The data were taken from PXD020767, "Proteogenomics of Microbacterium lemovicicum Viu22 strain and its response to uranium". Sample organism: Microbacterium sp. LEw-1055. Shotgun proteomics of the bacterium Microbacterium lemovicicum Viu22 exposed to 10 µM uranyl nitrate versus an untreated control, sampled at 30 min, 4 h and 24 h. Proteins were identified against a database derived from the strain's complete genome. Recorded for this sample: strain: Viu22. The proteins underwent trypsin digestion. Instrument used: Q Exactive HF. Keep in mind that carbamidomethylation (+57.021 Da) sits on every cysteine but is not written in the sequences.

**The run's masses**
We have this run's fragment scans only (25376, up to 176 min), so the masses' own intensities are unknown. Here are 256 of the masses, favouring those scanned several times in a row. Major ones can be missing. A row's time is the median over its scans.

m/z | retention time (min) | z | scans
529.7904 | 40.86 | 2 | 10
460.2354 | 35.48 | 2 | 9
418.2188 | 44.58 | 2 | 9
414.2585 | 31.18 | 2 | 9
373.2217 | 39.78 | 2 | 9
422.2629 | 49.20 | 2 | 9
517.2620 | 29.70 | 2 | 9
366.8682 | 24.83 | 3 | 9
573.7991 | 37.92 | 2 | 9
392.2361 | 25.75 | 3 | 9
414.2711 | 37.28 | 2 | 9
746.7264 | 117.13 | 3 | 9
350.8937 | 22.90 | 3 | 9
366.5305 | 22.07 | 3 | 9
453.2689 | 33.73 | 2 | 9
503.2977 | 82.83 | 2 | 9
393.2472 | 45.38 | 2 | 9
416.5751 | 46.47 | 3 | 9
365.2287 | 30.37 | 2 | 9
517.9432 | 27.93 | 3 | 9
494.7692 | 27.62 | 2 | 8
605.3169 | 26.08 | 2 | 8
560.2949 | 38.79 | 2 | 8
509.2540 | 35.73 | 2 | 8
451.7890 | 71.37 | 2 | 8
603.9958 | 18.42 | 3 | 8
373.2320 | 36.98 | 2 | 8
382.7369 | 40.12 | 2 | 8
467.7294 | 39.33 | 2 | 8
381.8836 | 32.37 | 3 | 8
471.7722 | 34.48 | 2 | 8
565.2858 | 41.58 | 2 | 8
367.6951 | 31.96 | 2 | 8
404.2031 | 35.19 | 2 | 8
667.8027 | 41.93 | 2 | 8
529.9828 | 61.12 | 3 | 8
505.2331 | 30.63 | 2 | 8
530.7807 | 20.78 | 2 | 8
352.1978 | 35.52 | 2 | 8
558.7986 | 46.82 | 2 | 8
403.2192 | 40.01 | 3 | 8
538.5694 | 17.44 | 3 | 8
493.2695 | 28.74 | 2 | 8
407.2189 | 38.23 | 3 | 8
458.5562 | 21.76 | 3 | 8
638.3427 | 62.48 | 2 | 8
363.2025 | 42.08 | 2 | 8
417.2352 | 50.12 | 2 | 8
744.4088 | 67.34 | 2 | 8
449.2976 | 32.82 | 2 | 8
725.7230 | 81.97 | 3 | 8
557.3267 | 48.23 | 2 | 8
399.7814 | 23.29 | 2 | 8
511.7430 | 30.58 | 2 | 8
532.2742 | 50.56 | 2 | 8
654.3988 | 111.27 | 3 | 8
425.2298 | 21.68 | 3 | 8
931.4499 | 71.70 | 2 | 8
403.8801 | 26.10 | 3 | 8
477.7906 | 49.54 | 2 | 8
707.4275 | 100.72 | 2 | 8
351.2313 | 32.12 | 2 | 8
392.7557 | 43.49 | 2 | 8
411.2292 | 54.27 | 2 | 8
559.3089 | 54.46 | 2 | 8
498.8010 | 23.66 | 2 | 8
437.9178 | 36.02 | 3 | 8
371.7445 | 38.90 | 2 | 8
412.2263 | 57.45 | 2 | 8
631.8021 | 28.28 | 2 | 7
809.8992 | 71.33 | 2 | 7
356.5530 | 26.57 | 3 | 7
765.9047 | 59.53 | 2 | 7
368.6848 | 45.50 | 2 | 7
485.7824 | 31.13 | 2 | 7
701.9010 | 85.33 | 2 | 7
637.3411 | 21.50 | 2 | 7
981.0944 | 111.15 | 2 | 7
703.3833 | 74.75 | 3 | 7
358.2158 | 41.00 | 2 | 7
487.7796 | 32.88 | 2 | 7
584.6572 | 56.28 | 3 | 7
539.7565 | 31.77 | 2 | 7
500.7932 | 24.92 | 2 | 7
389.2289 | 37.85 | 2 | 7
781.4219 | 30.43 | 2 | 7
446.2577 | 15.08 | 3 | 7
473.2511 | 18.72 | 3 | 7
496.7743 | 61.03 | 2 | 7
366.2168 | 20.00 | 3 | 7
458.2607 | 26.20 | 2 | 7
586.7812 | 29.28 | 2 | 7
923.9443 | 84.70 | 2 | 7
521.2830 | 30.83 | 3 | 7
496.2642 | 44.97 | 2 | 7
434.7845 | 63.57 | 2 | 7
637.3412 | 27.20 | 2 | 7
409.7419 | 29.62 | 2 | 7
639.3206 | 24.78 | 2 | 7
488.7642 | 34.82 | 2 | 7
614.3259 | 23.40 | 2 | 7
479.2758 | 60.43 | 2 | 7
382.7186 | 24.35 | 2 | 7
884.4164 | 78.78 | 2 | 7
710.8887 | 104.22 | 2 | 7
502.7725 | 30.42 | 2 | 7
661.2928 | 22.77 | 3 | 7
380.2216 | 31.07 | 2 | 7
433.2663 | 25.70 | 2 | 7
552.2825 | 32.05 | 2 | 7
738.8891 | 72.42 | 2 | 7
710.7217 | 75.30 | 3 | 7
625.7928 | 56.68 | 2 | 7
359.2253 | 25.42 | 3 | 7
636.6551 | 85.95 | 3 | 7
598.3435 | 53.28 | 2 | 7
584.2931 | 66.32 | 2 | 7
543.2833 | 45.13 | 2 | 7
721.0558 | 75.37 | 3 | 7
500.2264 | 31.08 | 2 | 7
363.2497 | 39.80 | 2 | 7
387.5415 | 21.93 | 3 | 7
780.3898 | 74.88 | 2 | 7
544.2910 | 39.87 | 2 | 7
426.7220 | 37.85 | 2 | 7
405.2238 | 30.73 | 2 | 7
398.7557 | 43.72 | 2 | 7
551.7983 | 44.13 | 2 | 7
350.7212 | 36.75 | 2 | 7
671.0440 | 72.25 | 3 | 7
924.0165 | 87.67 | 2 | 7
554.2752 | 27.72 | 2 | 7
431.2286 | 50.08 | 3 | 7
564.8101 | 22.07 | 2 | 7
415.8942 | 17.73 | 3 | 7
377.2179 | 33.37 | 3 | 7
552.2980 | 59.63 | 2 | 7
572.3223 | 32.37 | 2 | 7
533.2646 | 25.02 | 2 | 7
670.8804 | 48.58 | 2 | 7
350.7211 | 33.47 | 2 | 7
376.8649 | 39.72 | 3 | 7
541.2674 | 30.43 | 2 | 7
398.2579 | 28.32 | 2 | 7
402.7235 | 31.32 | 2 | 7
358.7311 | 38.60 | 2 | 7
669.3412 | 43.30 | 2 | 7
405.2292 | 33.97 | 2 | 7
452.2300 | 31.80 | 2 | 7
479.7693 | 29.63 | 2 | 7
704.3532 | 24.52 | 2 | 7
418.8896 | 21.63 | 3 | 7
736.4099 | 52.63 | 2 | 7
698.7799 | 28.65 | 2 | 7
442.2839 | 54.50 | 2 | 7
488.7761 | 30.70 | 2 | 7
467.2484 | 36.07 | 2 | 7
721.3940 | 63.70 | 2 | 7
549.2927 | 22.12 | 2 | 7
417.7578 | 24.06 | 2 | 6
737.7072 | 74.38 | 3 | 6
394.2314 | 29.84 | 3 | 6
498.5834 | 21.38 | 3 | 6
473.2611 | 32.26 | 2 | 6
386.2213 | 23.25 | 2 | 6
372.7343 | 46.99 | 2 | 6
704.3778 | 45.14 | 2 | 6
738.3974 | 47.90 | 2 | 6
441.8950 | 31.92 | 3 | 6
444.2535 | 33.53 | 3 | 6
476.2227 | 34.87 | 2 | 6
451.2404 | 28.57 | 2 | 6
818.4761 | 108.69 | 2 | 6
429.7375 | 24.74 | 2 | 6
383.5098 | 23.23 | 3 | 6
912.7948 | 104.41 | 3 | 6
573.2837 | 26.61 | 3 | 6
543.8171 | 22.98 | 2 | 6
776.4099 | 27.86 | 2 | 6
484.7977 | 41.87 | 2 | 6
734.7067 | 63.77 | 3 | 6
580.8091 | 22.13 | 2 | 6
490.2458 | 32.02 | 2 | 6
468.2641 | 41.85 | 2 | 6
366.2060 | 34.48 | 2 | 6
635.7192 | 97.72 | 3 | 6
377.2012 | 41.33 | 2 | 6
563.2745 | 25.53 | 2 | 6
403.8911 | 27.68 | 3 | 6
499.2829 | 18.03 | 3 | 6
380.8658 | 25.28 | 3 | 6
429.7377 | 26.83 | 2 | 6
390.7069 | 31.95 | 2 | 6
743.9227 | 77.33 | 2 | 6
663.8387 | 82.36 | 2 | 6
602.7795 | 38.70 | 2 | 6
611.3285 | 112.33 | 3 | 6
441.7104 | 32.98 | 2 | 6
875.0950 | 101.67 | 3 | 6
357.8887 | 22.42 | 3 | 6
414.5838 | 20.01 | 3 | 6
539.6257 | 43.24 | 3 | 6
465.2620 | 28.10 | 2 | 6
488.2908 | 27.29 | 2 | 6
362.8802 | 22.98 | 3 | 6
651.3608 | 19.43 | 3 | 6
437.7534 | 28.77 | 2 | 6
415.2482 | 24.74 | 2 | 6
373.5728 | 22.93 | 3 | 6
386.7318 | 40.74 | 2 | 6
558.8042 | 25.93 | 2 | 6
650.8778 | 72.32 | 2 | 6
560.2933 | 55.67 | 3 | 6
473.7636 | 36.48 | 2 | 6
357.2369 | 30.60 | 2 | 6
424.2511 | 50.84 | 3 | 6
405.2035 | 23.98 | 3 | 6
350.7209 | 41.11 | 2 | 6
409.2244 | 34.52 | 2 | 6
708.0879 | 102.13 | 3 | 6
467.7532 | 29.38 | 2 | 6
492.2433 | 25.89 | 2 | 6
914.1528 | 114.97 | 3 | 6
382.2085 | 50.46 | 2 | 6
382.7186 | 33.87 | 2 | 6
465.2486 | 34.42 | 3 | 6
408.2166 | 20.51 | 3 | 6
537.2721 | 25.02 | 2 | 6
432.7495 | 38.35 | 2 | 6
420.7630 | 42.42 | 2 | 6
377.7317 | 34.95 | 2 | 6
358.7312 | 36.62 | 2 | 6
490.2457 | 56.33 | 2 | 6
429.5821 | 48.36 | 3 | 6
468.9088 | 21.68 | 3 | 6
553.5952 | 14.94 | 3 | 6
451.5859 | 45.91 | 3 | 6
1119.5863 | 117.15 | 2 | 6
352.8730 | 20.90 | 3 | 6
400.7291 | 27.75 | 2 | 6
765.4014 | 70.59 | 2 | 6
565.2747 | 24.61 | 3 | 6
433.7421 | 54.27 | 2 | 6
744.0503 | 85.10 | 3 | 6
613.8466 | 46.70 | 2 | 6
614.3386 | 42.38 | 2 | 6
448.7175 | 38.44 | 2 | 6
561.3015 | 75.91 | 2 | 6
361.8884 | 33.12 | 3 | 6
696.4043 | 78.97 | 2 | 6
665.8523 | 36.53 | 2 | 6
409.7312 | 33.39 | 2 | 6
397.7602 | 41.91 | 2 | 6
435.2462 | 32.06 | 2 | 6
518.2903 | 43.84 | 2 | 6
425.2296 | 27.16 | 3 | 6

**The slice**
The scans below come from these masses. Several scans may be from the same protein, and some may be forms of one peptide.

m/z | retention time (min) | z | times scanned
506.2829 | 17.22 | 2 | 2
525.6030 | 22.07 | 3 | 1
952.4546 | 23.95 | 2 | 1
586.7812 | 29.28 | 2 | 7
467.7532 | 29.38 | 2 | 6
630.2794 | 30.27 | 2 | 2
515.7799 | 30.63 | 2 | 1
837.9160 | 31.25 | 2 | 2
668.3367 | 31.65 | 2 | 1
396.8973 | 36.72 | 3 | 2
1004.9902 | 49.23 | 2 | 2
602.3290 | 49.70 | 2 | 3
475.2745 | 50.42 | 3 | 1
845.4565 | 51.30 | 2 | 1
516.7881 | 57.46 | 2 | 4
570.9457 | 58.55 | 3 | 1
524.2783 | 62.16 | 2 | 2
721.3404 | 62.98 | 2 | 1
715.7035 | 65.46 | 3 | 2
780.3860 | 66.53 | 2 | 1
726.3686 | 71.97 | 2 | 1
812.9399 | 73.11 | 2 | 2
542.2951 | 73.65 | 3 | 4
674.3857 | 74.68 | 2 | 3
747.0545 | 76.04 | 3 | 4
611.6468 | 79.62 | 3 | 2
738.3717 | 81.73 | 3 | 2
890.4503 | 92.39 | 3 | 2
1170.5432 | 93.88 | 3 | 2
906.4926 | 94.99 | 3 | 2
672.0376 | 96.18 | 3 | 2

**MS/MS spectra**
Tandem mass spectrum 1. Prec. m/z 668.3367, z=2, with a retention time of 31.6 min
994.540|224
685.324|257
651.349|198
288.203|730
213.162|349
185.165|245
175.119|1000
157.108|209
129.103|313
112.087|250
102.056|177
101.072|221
Peptide call: RTPSQDFSEIR
Confidence in the match: 90%
Peak labels:
994.540|224 [unassigned]
685.324|257 [b6]
651.349|198 [y5]
288.203|730 [y2]
213.162|349 [unassigned]
185.165|245 [unassigned]
175.119|1000 [y1]
157.108|209 [y1-H2O]
129.103|313 [unassigned]
112.087|250 [immonium R-NH3]
102.056|177 [immonium E]
101.072|221 [immonium Q]

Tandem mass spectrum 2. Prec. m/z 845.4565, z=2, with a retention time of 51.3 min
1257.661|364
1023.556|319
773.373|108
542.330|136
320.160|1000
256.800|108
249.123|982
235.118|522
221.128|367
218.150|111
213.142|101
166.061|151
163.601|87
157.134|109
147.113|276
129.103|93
Peptide call: TFAIPHGGGGPGVGPVAAK
Confidence in the match: 90%
Peak labels:
1257.661|364 [y15]
1023.556|319 [y13]
773.373|108 [unassigned]
542.330|136 [y6]
320.160|1000 [b3]
256.800|108 [unassigned]
249.123|982 [b2]
235.118|522 [internal PH]
221.128|367 [a2]
218.150|111 [y2]
213.142|101 [unassigned]
166.061|151 [unassigned]
163.601|87 [unassigned]
157.134|109 [unassigned]
147.113|276 [y1]
129.103|93 [y1-H2O]

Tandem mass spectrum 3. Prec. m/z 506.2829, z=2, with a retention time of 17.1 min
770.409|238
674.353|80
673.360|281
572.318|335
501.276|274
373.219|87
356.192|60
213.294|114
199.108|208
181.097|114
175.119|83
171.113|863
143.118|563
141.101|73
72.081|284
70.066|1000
Peptide call: AVAPTAGAPTR
Confidence in the match: 99%
Peak labels:
770.409|238 [y8]
674.353|80 [unassigned]
673.360|281 [y7]
572.318|335 [y6]
501.276|274 [y5]
373.219|87 [y3]
356.192|60 [y3-NH3]
213.294|114 [unassigned]
199.108|208 [internal PT]
181.097|114 [internal PT-H2O]
175.119|83 [y1]
171.113|863 [b2]
143.118|563 [a2]
141.101|73 [unassigned]
72.081|284 [immonium V]
70.066|1000 [immonium P]

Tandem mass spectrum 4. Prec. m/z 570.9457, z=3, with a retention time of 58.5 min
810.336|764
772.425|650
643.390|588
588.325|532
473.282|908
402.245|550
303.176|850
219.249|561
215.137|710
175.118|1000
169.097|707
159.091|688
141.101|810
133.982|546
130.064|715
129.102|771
Peptide call: ATEHAGENLAEWVGAR
Confidence in the match: 90%
Peak labels:
810.336|764 [b8]
772.425|650 [unassigned]
643.390|588 [unassigned]
588.325|532 [y5]
473.282|908 [unassigned]
402.245|550 [y4]
303.176|850 [y3]
219.249|561 [unassigned]
215.137|710 [unassigned]
175.118|1000 [y1]
169.097|707 [unassigned]
159.091|688 [immonium W]
141.101|810 [unassigned]
133.982|546 [unassigned]
130.064|715 [unassigned]
129.102|771 [unassigned]

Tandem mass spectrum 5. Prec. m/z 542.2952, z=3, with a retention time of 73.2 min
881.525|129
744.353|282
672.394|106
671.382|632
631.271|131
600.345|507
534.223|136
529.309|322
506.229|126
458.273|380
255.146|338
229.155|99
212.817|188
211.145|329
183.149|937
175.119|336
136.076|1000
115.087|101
Peptide call: PIPSEGYPLAAAVSPR
Confidence in the match: 90%
Peak labels:
881.525|129 [y9]
744.353|282 [b7]
672.394|106 [unassigned]
671.382|632 [y7]
631.271|131 [internal PSEGYP]
600.345|507 [y6]
534.223|136 [internal PSEGY]
529.309|322 [y5]
506.229|126 [unassigned]
458.273|380 [y4]
255.146|338 [y2-NH3]
229.155|99 [unassigned]
212.817|188 [unassigned]
211.145|329 [b2]
183.149|937 [a2]
175.119|336 [y1]
136.076|1000 [immonium Y]
115.087|101 [unassigned]

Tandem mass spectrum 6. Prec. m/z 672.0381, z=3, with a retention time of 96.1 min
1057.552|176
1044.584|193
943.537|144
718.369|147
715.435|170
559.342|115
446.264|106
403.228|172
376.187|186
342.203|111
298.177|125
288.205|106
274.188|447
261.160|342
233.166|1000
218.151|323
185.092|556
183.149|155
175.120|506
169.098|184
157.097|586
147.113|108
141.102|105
Peptide call: FLDLAQRLPELTVDEVR
Confidence in the match: 90%
Peak labels:
1057.552|176 [y9]
1044.584|193 [unassigned]
943.537|144 [unassigned]
718.369|147 [y6]
715.435|170 [unassigned]
559.342|115 [unassigned]
446.264|106 [unassigned]
403.228|172 [y3]
376.187|186 [b3]
342.203|111 [internal LDL]
298.177|125 [unassigned]
288.205|106 [unassigned]
274.188|447 [y2]
261.160|342 [b2]
233.166|1000 [a2]
218.151|323 [unassigned]
185.092|556 [unassigned]
183.149|155 [unassigned]
175.120|506 [y1]
169.098|184 [unassigned]
157.097|586 [unassigned]
147.113|108 [unassigned]
141.102|105 [unassigned]

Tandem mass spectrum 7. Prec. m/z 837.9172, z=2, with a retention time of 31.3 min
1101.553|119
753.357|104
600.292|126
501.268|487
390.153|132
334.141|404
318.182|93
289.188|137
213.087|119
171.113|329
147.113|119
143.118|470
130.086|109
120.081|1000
Peptide call: AVFADAPIHHDPDAAK
Confidence in the match: 90%
Peak labels:
1101.553|119 [unassigned]
753.357|104 [y7]
600.292|126 [internal PIHHD]
501.268|487 [y5]
390.153|132 [internal HHD]
334.141|404 [internal FAD]
318.182|93 [b3]
289.188|137 [y3]
213.087|119 [internal DP]
171.113|329 [b2]
147.113|119 [y1]
143.118|470 [a2]
130.086|109 [y1-NH3]
120.081|1000 [immonium F]

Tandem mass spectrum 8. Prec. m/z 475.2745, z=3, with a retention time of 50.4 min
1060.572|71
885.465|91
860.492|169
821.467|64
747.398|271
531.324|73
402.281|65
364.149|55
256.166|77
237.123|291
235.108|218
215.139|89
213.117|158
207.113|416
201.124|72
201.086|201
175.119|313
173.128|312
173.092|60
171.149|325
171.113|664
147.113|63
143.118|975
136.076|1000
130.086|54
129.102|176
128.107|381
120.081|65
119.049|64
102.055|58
Peptide call: no reliable match

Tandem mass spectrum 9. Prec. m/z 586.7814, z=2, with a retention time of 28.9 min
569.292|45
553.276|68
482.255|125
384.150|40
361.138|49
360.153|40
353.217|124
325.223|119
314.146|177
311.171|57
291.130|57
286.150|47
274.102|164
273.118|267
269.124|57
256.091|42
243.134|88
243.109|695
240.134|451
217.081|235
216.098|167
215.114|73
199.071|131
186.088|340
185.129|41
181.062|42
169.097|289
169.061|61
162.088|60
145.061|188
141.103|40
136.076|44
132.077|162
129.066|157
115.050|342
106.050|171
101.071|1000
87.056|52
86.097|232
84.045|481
Peptide call: GGQAPAAIESGQS
Confidence in the match: 99%
Peak labels:
569.292|45 [internal PAAIES]
553.276|68 [b7]
482.255|125 [unassigned]
384.150|40 [unassigned]
361.138|49 [y4-NH3]
360.153|40 [y4-H2O]
353.217|124 [internal PAAI]
325.223|119 [unassigned]
314.146|177 [b4]
311.171|57 [internal APAA]
291.130|57 [y3]
286.150|47 [a4]
274.102|164 [y3-NH3]
273.118|267 [y3-H2O]
269.124|57 [unassigned]
256.091|42 [unassigned]
243.134|88 [unassigned]
243.109|695 [b3]
240.134|451 [internal APA]
217.081|235 [y2-NH3]
216.098|167 [y2-H2O]
215.114|73 [a3]
199.071|131 [unassigned]
186.088|340 [unassigned]
185.129|41 [unassigned]
181.062|42 [unassigned]
169.097|289 [unassigned]
169.061|61 [unassigned]
162.088|60 [unassigned]
145.061|188 [unassigned]
141.103|40 [unassigned]
136.076|44 [unassigned]
132.077|162 [unassigned]
129.066|157 [unassigned]
115.050|342 [b2]
106.050|171 [y1]
101.071|1000 [immonium Q]
87.056|52 [a2]
86.097|232 [immonium L/I]
84.045|481 [immonium E-H2O]

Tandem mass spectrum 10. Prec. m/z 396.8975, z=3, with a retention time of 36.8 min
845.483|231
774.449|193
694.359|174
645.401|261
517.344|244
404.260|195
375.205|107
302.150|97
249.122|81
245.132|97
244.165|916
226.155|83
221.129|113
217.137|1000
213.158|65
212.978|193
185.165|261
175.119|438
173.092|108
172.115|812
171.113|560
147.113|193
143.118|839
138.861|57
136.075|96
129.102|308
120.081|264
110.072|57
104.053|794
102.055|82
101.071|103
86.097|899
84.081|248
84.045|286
Peptide call: MIVAEQLTKR
Confidence in the match: 99%
Peak labels:
845.483|231 [y7]
774.449|193 [y6]
694.359|174 [unassigned]
645.401|261 [y5]
517.344|244 [y4]
404.260|195 [y3]
375.205|107 [unassigned]
302.150|97 [unassigned]
249.122|81 [unassigned]
245.132|97 [b2]
244.165|916 [unassigned]
226.155|83 [unassigned]
221.129|113 [unassigned]
217.137|1000 [a2]
213.158|65 [internal IV]
212.978|193 [unassigned]
185.165|261 [internal IV-CO]
175.119|438 [y1]
173.092|108 [unassigned]
172.115|812 [unassigned]
171.113|560 [internal VA]
147.113|193 [unassigned]
143.118|839 [internal VA-CO]
138.861|57 [unassigned]
136.075|96 [unassigned]
129.102|308 [unassigned]
120.081|264 [unassigned]
110.072|57 [unassigned]
104.053|794 [immonium M]
102.055|82 [immonium E]
101.071|103 [immonium Q]
86.097|899 [immonium L/I]
84.081|248 [immonium K-NH3]
84.045|286 [immonium E-H2O]

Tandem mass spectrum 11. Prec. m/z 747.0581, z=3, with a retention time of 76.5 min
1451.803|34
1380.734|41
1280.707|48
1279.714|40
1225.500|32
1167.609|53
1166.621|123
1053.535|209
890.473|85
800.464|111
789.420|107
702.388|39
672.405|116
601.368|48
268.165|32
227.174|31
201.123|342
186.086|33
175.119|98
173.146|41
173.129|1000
Peptide call: SLANSSDIATLIYTSGSTGRPK
Confidence in the match: 90%
Peak labels:
1451.803|34 [y14]
1380.734|41 [y13]
1280.707|48 [y12 iso1]
1279.714|40 [y12]
1225.500|32 [unassigned]
1167.609|53 [unassigned]
1166.621|123 [y11]
1053.535|209 [y10]
890.473|85 [y9]
800.464|111 [unassigned]
789.420|107 [y8]
702.388|39 [y7]
672.405|116 [unassigned]
601.368|48 [unassigned]
268.165|32 [unassigned]
227.174|31 [internal LI]
201.123|342 [b2]
186.086|33 [internal AN]
175.119|98 [unassigned]
173.146|41 [unassigned]
173.129|1000 [a2]

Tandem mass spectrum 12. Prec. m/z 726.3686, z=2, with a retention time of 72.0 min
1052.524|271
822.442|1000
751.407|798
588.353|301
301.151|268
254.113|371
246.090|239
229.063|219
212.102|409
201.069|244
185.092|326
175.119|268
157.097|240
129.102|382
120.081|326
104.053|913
Peptide call: MNPSSIAYAVTAAR
Confidence in the match: 90%
Peak labels:
1052.524|271 [unassigned]
822.442|1000 [y8]
751.407|798 [y7]
588.353|301 [unassigned]
301.151|268 [unassigned]
254.113|371 [unassigned]
246.090|239 [b2]
229.063|219 [b2-NH3]
212.102|409 [internal NP]
201.069|244 [unassigned]
185.092|326 [internal PS]
175.119|268 [y1]
157.097|240 [internal PS-CO]
129.102|382 [unassigned]
120.081|326 [unassigned]
104.053|913 [immonium M]

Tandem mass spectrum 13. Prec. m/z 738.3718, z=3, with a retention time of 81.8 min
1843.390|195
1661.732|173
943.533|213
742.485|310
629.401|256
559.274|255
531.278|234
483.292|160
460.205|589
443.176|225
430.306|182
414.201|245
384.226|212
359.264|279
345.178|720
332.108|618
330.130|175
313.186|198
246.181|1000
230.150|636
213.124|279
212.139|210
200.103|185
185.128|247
Peptide call: unknown

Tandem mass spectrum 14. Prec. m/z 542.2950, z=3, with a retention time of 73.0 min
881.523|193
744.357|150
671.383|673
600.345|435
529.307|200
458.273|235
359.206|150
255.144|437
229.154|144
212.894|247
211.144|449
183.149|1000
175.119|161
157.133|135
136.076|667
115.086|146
Same precursor as scan 5 and at about the same time. Recurring here: scan 5's b2, b7, y1, y4, y5, y6, y7 and y9.
Peptide call: PIPSEGYPLAAAVSPR
Confidence in the match: 99%
Peak labels:
881.523|193 [y9]
744.357|150 [b7]
671.383|673 [y7]
600.345|435 [y6]
529.307|200 [y5]
458.273|235 [y4]
359.206|150 [y3]
255.144|437 [y2-NH3]
229.154|144 [unassigned]
212.894|247 [unassigned]
211.144|449 [b2]
183.149|1000 [a2]
175.119|161 [y1]
157.133|135 [unassigned]
136.076|667 [immonium Y]
115.086|146 [unassigned]

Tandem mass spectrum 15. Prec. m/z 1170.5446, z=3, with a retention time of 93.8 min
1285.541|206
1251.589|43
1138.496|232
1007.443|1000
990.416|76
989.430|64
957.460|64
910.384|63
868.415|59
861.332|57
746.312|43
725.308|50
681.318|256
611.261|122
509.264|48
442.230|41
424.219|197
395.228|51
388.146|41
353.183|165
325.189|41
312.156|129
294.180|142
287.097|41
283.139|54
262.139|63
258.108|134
Peptide call: EQIAASANTPVDAPPVTNGDYIFMPGQNGYEDK
Confidence in the match: 90%
Peak labels:
1285.541|206 [y11]
1251.589|43 [b13-NH3]
1138.496|232 [y10]
1007.443|1000 [y9]
990.416|76 [y9-NH3]
989.430|64 [y9-H2O]
957.460|64 [unassigned]
910.384|63 [y8]
868.415|59 [b9-H2O]
861.332|57 [unassigned]
746.312|43 [unassigned]
725.308|50 [y6]
681.318|256 [unassigned]
611.261|122 [y5]
509.264|48 [unassigned]
442.230|41 [b4]
424.219|197 [b4-H2O]
395.228|51 [internal PPVT]
388.146|41 [internal TNGD]
353.183|165 [b3-H2O]
325.189|41 [unassigned]
312.156|129 [internal PVD]
294.180|142 [internal PPV]
287.097|41 [internal NGD]
283.139|54 [internal PGQ]
262.139|63 [y2]
258.108|134 [b2]

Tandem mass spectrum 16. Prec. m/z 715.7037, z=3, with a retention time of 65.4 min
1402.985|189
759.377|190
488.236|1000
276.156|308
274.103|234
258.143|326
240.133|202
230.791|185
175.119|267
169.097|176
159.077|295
Peptide call: SADAVEKETGLSVVGTIPDEK
Confidence in the match: 90%
Peak labels:
1402.985|189 [unassigned]
759.377|190 [y7]
488.236|1000 [y4]
276.156|308 [y2]
274.103|234 [b3]
258.143|326 [y2-H2O]
240.133|202 [unassigned]
230.791|185 [unassigned]
175.119|267 [unassigned]
169.097|176 [unassigned]
159.077|295 [b2]

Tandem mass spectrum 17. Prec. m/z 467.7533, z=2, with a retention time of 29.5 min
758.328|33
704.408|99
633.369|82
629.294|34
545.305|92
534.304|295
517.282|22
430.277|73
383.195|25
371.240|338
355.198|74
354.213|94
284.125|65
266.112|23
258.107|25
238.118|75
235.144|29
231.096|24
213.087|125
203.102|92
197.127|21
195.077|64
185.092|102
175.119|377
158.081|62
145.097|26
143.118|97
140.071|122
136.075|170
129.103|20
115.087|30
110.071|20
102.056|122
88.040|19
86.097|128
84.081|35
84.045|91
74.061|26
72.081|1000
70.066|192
Peptide call: ETAVYPVR
Confidence in the match: 99%
Peak labels:
758.328|33 [unassigned]
704.408|99 [y6]
633.369|82 [y5]
629.294|34 [unassigned]
545.305|92 [unassigned]
534.304|295 [y4]
517.282|22 [y4-NH3]
430.277|73 [unassigned]
383.195|25 [b4-H2O]
371.240|338 [y3]
355.198|74 [unassigned]
354.213|94 [y3-NH3]
284.125|65 [b3-H2O]
266.112|23 [unassigned]
258.107|25 [unassigned]
238.118|75 [unassigned]
235.144|29 [unassigned]
231.096|24 [b2]
213.087|125 [b2-H2O]
203.102|92 [a2]
197.127|21 [internal PV]
195.077|64 [unassigned]
185.092|102 [unassigned]
175.119|377 [y1]
158.081|62 [unassigned]
145.097|26 [unassigned]
143.118|97 [unassigned]
140.071|122 [unassigned]
136.075|170 [immonium Y]
129.103|20 [unassigned]
115.087|30 [unassigned]
110.071|20 [unassigned]
102.056|122 [a1]
88.040|19 [unassigned]
86.097|128 [unassigned]
84.081|35 [unassigned]
84.045|91 [immonium E-H2O]
74.061|26 [immonium T]
72.081|1000 [immonium V]
70.066|192 [immonium P]

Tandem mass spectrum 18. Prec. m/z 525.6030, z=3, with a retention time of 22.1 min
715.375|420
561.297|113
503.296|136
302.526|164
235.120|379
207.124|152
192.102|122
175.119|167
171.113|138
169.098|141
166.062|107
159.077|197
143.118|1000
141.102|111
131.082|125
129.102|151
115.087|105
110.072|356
Peptide call: AVSAEPAPHPDQVTR
Confidence in the match: 90%
Peak labels:
715.375|420 [y6]
561.297|113 [unassigned]
503.296|136 [y4]
302.526|164 [unassigned]
235.120|379 [internal PH]
207.124|152 [internal PH-CO]
192.102|122 [unassigned]
175.119|167 [y1]
171.113|138 [b2]
169.098|141 [internal PA]
166.062|107 [unassigned]
159.077|197 [internal SA]
143.118|1000 [a2]
141.102|111 [internal PA-CO]
131.082|125 [internal SA-CO]
129.102|151 [unassigned]
115.087|105 [unassigned]
110.072|356 [immonium H]

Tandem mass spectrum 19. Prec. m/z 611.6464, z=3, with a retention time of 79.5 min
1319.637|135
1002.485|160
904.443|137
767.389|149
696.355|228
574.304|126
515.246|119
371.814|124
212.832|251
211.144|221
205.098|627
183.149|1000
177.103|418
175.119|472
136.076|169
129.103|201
Peptide call: FGVPLGFGGPHAGYMAVR
Confidence in the match: 90%
Peak labels:
1319.637|135 [y13]
1002.485|160 [unassigned]
904.443|137 [y8]
767.389|149 [y7]
696.355|228 [y6]
574.304|126 [unassigned]
515.246|119 [unassigned]
371.814|124 [unassigned]
212.832|251 [unassigned]
211.144|221 [internal PL]
205.098|627 [b2]
183.149|1000 [internal PL-CO]
177.103|418 [a2]
175.119|472 [y1]
136.076|169 [immonium Y]
129.103|201 [unassigned]

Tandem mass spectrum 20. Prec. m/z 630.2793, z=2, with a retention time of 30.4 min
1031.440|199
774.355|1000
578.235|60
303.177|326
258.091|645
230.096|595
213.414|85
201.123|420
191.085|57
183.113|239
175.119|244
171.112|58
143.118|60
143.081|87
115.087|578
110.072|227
Peptide call: EVPCPVCDGAR
Confidence in the match: 99%
Peak labels:
1031.440|199 [y9]
774.355|1000 [y7]
578.235|60 [y5]
303.177|326 [y3]
258.091|645 [internal PC]
230.096|595 [internal PC-CO]
213.414|85 [unassigned]
201.123|420 [a2]
191.085|57 [unassigned]
183.113|239 [unassigned]
175.119|244 [y1]
171.112|58 [unassigned]
143.118|60 [unassigned]
143.081|87 [unassigned]
115.087|578 [unassigned]
110.072|227 [unassigned]

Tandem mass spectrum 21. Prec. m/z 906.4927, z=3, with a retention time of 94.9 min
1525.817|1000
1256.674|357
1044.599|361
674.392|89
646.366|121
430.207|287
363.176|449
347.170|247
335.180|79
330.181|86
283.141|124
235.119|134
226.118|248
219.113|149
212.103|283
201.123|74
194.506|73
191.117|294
Peptide call: FAQTVGLLPQHPTAPDGITVAELVSR
Confidence in the match: 60%
Peak labels:
1525.817|1000 [y15]
1256.674|357 [y12]
1044.599|361 [y10]
674.392|89 [y6]
646.366|121 [unassigned]
430.207|287 [b4-H2O]
363.176|449 [internal PQH]
347.170|247 [b3]
335.180|79 [unassigned]
330.181|86 [unassigned]
283.141|124 [unassigned]
235.119|134 [internal HP]
226.118|248 [internal PQ]
219.113|149 [b2]
212.103|283 [unassigned]
201.123|74 [internal TV]
194.506|73 [unassigned]
191.117|294 [a2]

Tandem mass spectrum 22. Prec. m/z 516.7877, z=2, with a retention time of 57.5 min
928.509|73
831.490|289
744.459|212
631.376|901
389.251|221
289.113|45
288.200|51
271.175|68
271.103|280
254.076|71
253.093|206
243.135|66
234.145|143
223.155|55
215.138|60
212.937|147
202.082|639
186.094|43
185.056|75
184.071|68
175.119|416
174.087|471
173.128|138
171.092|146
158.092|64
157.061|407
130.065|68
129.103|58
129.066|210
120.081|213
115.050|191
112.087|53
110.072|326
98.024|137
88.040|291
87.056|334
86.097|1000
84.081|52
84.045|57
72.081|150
Peptide call: NSSILETLR
Confidence in the match: 99%
Peak labels:
928.509|73 [unassigned]
831.490|289 [y7]
744.459|212 [y6]
631.376|901 [y5]
389.251|221 [y3]
289.113|45 [b3]
288.200|51 [y2]
271.175|68 [y2-NH3]
271.103|280 [b3-H2O]
254.076|71 [unassigned]
253.093|206 [unassigned]
243.135|66 [internal LE]
234.145|143 [unassigned]
223.155|55 [unassigned]
215.138|60 [internal TL]
212.937|147 [unassigned]
202.082|639 [b2]
186.094|43 [unassigned]
185.056|75 [b2-NH3]
184.071|68 [b2-H2O]
175.119|416 [y1]
174.087|471 [a2]
173.128|138 [unassigned]
171.092|146 [unassigned]
158.092|64 [y1-NH3]
157.061|407 [unassigned]
130.065|68 [unassigned]
129.103|58 [unassigned]
129.066|210 [unassigned]
120.081|213 [unassigned]
115.050|191 [unassigned]
112.087|53 [immonium R-NH3]
110.072|326 [unassigned]
98.024|137 [unassigned]
88.040|291 [unassigned]
87.056|334 [a1]
86.097|1000 [immonium L/I]
84.081|52 [unassigned]
84.045|57 [immonium E-H2O]
72.081|150 [unassigned]

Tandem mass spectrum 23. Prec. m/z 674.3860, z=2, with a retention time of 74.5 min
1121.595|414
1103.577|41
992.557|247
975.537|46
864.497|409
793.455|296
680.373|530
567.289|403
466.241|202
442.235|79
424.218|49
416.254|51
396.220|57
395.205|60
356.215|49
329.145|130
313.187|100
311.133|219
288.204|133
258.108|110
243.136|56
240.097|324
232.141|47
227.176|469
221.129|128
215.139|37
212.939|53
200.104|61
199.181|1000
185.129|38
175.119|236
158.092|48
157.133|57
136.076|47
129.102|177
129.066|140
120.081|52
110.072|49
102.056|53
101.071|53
Peptide call: IIEQAILTAYGR
Confidence in the match: 99%
Peak labels:
1121.595|414 [y10]
1103.577|41 [y10-H2O]
992.557|247 [y9]
975.537|46 [unassigned]
864.497|409 [y8]
793.455|296 [y7]
680.373|530 [y6]
567.289|403 [y5]
466.241|202 [y4]
442.235|79 [unassigned]
424.218|49 [unassigned]
416.254|51 [unassigned]
396.220|57 [unassigned]
395.205|60 [y3]
356.215|49 [b3]
329.145|130 [internal EQA]
313.187|100 [internal QAI]
311.133|219 [internal EQA-H2O]
288.204|133 [unassigned]
258.108|110 [internal EQ]
243.136|56 [internal IE]
240.097|324 [internal EQ-H2O]
232.141|47 [y2]
227.176|469 [b2]
221.129|128 [unassigned]
215.139|37 [internal LT]
212.939|53 [unassigned]
200.104|61 [internal QA]
199.181|1000 [a2]
185.129|38 [internal AI]
175.119|236 [y1]
158.092|48 [y1-NH3]
157.133|57 [internal AI-CO]
136.076|47 [immonium Y]
129.102|177 [unassigned]
129.066|140 [unassigned]
120.081|52 [unassigned]
110.072|49 [unassigned]
102.056|53 [immonium E]
101.071|53 [immonium Q]

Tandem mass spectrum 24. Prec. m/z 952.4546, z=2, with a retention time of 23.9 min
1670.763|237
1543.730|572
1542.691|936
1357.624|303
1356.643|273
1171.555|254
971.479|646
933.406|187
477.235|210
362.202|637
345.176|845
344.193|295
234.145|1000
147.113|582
Peptide call: LTDNERLEAEGQADQSK
Confidence in the match: 90%
Peak labels:
1670.763|237 [b15]
1543.730|572 [unassigned]
1542.691|936 [b14]
1357.624|303 [unassigned]
1356.643|273 [b12]
1171.555|254 [b10]
971.479|646 [b8]
933.406|187 [unassigned]
477.235|210 [y4]
362.202|637 [y3]
345.176|845 [y3-NH3]
344.193|295 [y3-H2O]
234.145|1000 [y2]
147.113|582 [y1]

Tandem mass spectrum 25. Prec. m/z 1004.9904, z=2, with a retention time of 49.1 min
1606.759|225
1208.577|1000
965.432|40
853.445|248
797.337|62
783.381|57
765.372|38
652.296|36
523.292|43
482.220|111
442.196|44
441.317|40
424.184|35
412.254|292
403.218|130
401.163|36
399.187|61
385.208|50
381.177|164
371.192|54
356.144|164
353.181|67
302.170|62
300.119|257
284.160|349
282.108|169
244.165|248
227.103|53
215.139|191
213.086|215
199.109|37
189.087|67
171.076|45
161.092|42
Peptide call: TSLTPDSVPEEPESQPAPK
Confidence in the match: 90%
Peak labels:
1606.759|225 [y15]
1208.577|1000 [y11]
965.432|40 [unassigned]
853.445|248 [y8]
797.337|62 [unassigned]
783.381|57 [b8-H2O]
765.372|38 [unassigned]
652.296|36 [unassigned]
523.292|43 [y5-NH3]
482.220|111 [unassigned]
442.196|44 [internal PESQ]
441.317|40 [unassigned]
424.184|35 [unassigned]
412.254|292 [y4]
403.218|130 [b4]
401.163|36 [internal TPDS]
399.187|61 [internal PDSV]
385.208|50 [b4-H2O]
381.177|164 [unassigned]
371.192|54 [unassigned]
356.144|164 [internal PEE]
353.181|67 [unassigned]
302.170|62 [b3]
300.119|257 [internal PDS]
284.160|349 [b3-H2O]
282.108|169 [internal PDS-H2O]
244.165|248 [y2]
227.103|53 [internal PE]
215.139|191 [internal LT]
213.086|215 [internal PD]
199.109|37 [internal TP]
189.087|67 [b2]
171.076|45 [b2-H2O]
161.092|42 [a2]

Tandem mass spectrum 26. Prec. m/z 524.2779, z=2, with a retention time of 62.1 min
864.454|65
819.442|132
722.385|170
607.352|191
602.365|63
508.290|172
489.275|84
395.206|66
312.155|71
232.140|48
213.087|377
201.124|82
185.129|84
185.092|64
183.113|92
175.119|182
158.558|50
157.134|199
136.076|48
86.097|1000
Peptide call: LDPDVLYGR
Confidence in the match: 99%
Peak labels:
864.454|65 [unassigned]
819.442|132 [y7]
722.385|170 [y6]
607.352|191 [y5]
602.365|63 [unassigned]
508.290|172 [y4]
489.275|84 [unassigned]
395.206|66 [y3]
312.155|71 [internal PDV]
232.140|48 [y2]
213.087|377 [internal DP]
201.124|82 [a2]
185.129|84 [unassigned]
185.092|64 [internal DP-CO]
183.113|92 [unassigned]
175.119|182 [y1]
158.558|50 [unassigned]
157.134|199 [unassigned]
136.076|48 [immonium Y]
86.097|1000 [immonium L/I]

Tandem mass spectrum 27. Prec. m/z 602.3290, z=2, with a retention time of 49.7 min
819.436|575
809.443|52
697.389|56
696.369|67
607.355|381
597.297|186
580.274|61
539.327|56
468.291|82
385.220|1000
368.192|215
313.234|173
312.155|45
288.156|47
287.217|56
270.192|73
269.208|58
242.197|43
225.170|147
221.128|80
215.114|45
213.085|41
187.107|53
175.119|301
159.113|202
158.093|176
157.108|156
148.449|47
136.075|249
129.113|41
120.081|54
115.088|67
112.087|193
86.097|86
Relative to scan 26, the neutral mass is about 156.10 Da heavier. The peaks in common include that scan's y1, y5 and y7.
Peptide call: RLDPDVLYGR
Confidence in the match: 99%
Peak labels:
819.436|575 [y7]
809.443|52 [b7]
697.389|56 [unassigned]
696.369|67 [b6]
607.355|381 [y5]
597.297|186 [b5]
580.274|61 [b5-NH3]
539.327|56 [unassigned]
468.291|82 [unassigned]
385.220|1000 [b3]
368.192|215 [b3-NH3]
313.234|173 [unassigned]
312.155|45 [internal PDV]
288.156|47 [unassigned]
287.217|56 [unassigned]
270.192|73 [b2]
269.208|58 [unassigned]
242.197|43 [a2]
225.170|147 [unassigned]
221.128|80 [unassigned]
215.114|45 [y2-NH3]
213.085|41 [internal DP]
187.107|53 [unassigned]
175.119|301 [y1]
159.113|202 [unassigned]
158.093|176 [y1-NH3]
157.108|156 [y1-H2O]
148.449|47 [unassigned]
136.075|249 [immonium Y]
129.113|41 [a1]
120.081|54 [unassigned]
115.088|67 [unassigned]
112.087|193 [immonium R-NH3]
86.097|86 [immonium L/I]

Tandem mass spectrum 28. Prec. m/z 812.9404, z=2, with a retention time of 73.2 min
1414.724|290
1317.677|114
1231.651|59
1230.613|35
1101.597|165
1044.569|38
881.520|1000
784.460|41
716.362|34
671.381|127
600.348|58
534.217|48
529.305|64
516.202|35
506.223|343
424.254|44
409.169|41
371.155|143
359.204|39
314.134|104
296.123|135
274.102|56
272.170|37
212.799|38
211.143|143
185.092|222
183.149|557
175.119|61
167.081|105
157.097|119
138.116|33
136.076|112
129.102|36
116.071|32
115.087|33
Same neutral mass as scan 5, at another charge and at about the same time. The peaks in common include scan 5's b2, y1, y5, y6, y7 and y9.
Peptide call: PIPSEGYPLAAAVSPR
Confidence in the match: 99%
Peak labels:
1414.724|290 [y14]
1317.677|114 [y13]
1231.651|59 [unassigned]
1230.613|35 [unassigned]
1101.597|165 [y11]
1044.569|38 [y10]
881.520|1000 [y9]
784.460|41 [y8]
716.362|34 [unassigned]
671.381|127 [y7]
600.348|58 [y6]
534.217|48 [internal PSEGY]
529.305|64 [y5]
516.202|35 [unassigned]
506.223|343 [unassigned]
424.254|44 [internal PLAAA]
409.169|41 [unassigned]
371.155|143 [internal PSEG]
359.204|39 [y3]
314.134|104 [internal PSE]
296.123|135 [internal PSE-H2O]
274.102|56 [internal SEG]
272.170|37 [y2]
212.799|38 [unassigned]
211.143|143 [b2]
185.092|222 [internal PS]
183.149|557 [a2]
175.119|61 [y1]
167.081|105 [internal PS-H2O]
157.097|119 [internal PS-CO]
138.116|33 [unassigned]
136.076|112 [immonium Y]
129.102|36 [unassigned]
116.071|32 [unassigned]
115.087|33 [unassigned]

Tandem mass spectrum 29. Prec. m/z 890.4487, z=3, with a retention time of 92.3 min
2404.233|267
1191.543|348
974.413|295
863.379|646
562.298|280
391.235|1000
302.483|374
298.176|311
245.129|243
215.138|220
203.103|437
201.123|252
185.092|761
Peptide call: TTIDFITATKGDTISLQGEDGNPFK
Confidence in the match: 60%
Peak labels:
2404.233|267 [unassigned]
1191.543|348 [unassigned]
974.413|295 [y9-NH3]
863.379|646 [y8]
562.298|280 [y5]
391.235|1000 [y3]
302.483|374 [unassigned]
298.176|311 [b3-H2O]
245.129|243 [internal PF]
215.138|220 [internal TI]
203.103|437 [b2]
201.123|252 [internal IS]
185.092|761 [b2-H2O]

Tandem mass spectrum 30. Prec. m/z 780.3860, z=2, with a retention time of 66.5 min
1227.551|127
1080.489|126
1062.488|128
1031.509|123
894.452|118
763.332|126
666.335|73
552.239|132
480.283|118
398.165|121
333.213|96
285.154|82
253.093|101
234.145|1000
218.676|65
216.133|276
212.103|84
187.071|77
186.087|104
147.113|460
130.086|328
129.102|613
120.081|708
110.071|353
Peptide call: EGATGIHDIADFVSK
Confidence in the match: 99%
Peak labels:
1227.551|127 [b12]
1080.489|126 [b11]
1062.488|128 [b11-H2O]
1031.509|123 [y9]
894.452|118 [y8]
763.332|126 [b8-H2O]
666.335|73 [y6]
552.239|132 [unassigned]
480.283|118 [y4]
398.165|121 [b5-H2O]
333.213|96 [y3]
285.154|82 [unassigned]
253.093|101 [internal HD]
234.145|1000 [y2]
218.676|65 [unassigned]
216.133|276 [y2-H2O]
212.103|84 [unassigned]
187.071|77 [b2]
186.087|104 [unassigned]
147.113|460 [y1]
130.086|328 [y1-NH3]
129.102|613 [y1-H2O]
120.081|708 [immonium F]
110.071|353 [immonium H]

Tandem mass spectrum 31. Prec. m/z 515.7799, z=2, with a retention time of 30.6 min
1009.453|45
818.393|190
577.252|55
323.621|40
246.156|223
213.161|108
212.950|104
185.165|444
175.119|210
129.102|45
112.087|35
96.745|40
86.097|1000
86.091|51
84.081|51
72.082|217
Peptide call: IVGAISEDAR
Confidence in the match: 90%
Peak labels:
1009.453|45 [unassigned]
818.393|190 [y8]
577.252|55 [y5]
323.621|40 [unassigned]
246.156|223 [y2]
213.161|108 [b2]
212.950|104 [unassigned]
185.165|444 [a2]
175.119|210 [y1]
129.102|45 [unassigned]
112.087|35 [immonium R-NH3]
96.745|40 [unassigned]
86.097|1000 [immonium L/I]
86.091|51 [unassigned]
84.081|51 [unassigned]
72.082|217 [immonium V]

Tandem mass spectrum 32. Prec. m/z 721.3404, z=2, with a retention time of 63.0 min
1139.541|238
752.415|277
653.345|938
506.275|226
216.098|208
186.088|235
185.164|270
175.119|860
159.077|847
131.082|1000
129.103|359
Peptide call: SAGSGSENVFTMVR
Confidence in the match: 99%
Peak labels:
1139.541|238 [y10]
752.415|277 [y6]
653.345|938 [y5]
506.275|226 [y4]
216.098|208 [b3]
186.088|235 [unassigned]
185.164|270 [unassigned]
175.119|860 [y1]
159.077|847 [b2]
131.082|1000 [a2]
129.103|359 [unassigned]

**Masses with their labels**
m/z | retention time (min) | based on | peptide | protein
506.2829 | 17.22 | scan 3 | AVAPTAGAPTR | -
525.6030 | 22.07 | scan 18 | AVSAEPAPHPDQVTR | -
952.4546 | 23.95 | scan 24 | LTDNERLEAEGQADQSK | -
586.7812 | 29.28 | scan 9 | GGQAPAAIESGQS | -
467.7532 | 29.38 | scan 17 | ETAVYPVR | gcvP
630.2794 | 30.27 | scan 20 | EVPCPVCDGAR | -
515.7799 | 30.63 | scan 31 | IVGAISEDAR | -
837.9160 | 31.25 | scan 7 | AVFADAPIHHDPDAAK | -
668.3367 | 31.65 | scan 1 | RTPSQDFSEIR | -
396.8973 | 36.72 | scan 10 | MIVAEQLTKR | -
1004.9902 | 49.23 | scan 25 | TSLTPDSVPEEPESQPAPK | -
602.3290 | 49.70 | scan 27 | RLDPDVLYGR | OpcA protein (A0A147EZU4)
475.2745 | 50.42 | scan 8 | unlabelled | -
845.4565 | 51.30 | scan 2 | TFAIPHGGGGPGVGPVAAK | gcvP
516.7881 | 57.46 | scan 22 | NSSILETLR | -
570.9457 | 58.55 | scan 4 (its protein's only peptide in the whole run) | ATEHAGENLAEWVGAR | 23S rRNA methyltransferase (A0A147ENR3) (rests on one peptide)
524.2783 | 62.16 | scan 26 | LDPDVLYGR | OpcA protein (A0A147EZU4)
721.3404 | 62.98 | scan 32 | SAGSGSENVFTMVR | -
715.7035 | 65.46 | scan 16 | SADAVEKETGLSVVGTIPDEK | -
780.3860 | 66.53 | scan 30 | EGATGIHDIADFVSK | -
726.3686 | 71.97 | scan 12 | MNPSSIAYAVTAAR | -
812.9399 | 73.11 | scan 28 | PIPSEGYPLAAAVSPR | -
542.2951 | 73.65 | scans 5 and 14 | PIPSEGYPLAAAVSPR | -
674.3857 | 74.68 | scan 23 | IIEQAILTAYGR | -
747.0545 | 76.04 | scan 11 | SLANSSDIATLIYTSGSTGRPK | -
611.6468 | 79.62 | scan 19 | FGVPLGFGGPHAGYMAVR | gcvP
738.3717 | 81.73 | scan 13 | unlabelled | -
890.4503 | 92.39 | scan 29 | TTIDFITATKGDTISLQGEDGNPFK (uncertain) | -
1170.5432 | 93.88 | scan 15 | EQIAASANTPVDAPPVTNGDYIFMPGQNGYEDK | -
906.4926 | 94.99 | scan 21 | FAQTVGLLPQHPTAPDGITVAELVSR (uncertain) | -
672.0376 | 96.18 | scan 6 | FLDLAQRLPELTVDEVR | -

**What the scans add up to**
- Scans 2, 17 and 19: 3 peptides of Glycine dehydrogenase (decarboxylating) (gcvP, A0A147EZP8, Microbacterium testaceum). These scans cover residues 275-292, 715-733 and 928-935 of its 969 residues.
- Scans 26 and 27: 2 peptides of OpcA protein (NS220_03865, A0A147EZU4, Microbacterium testaceum). These scans cover residues 288-297 of its 315 residues.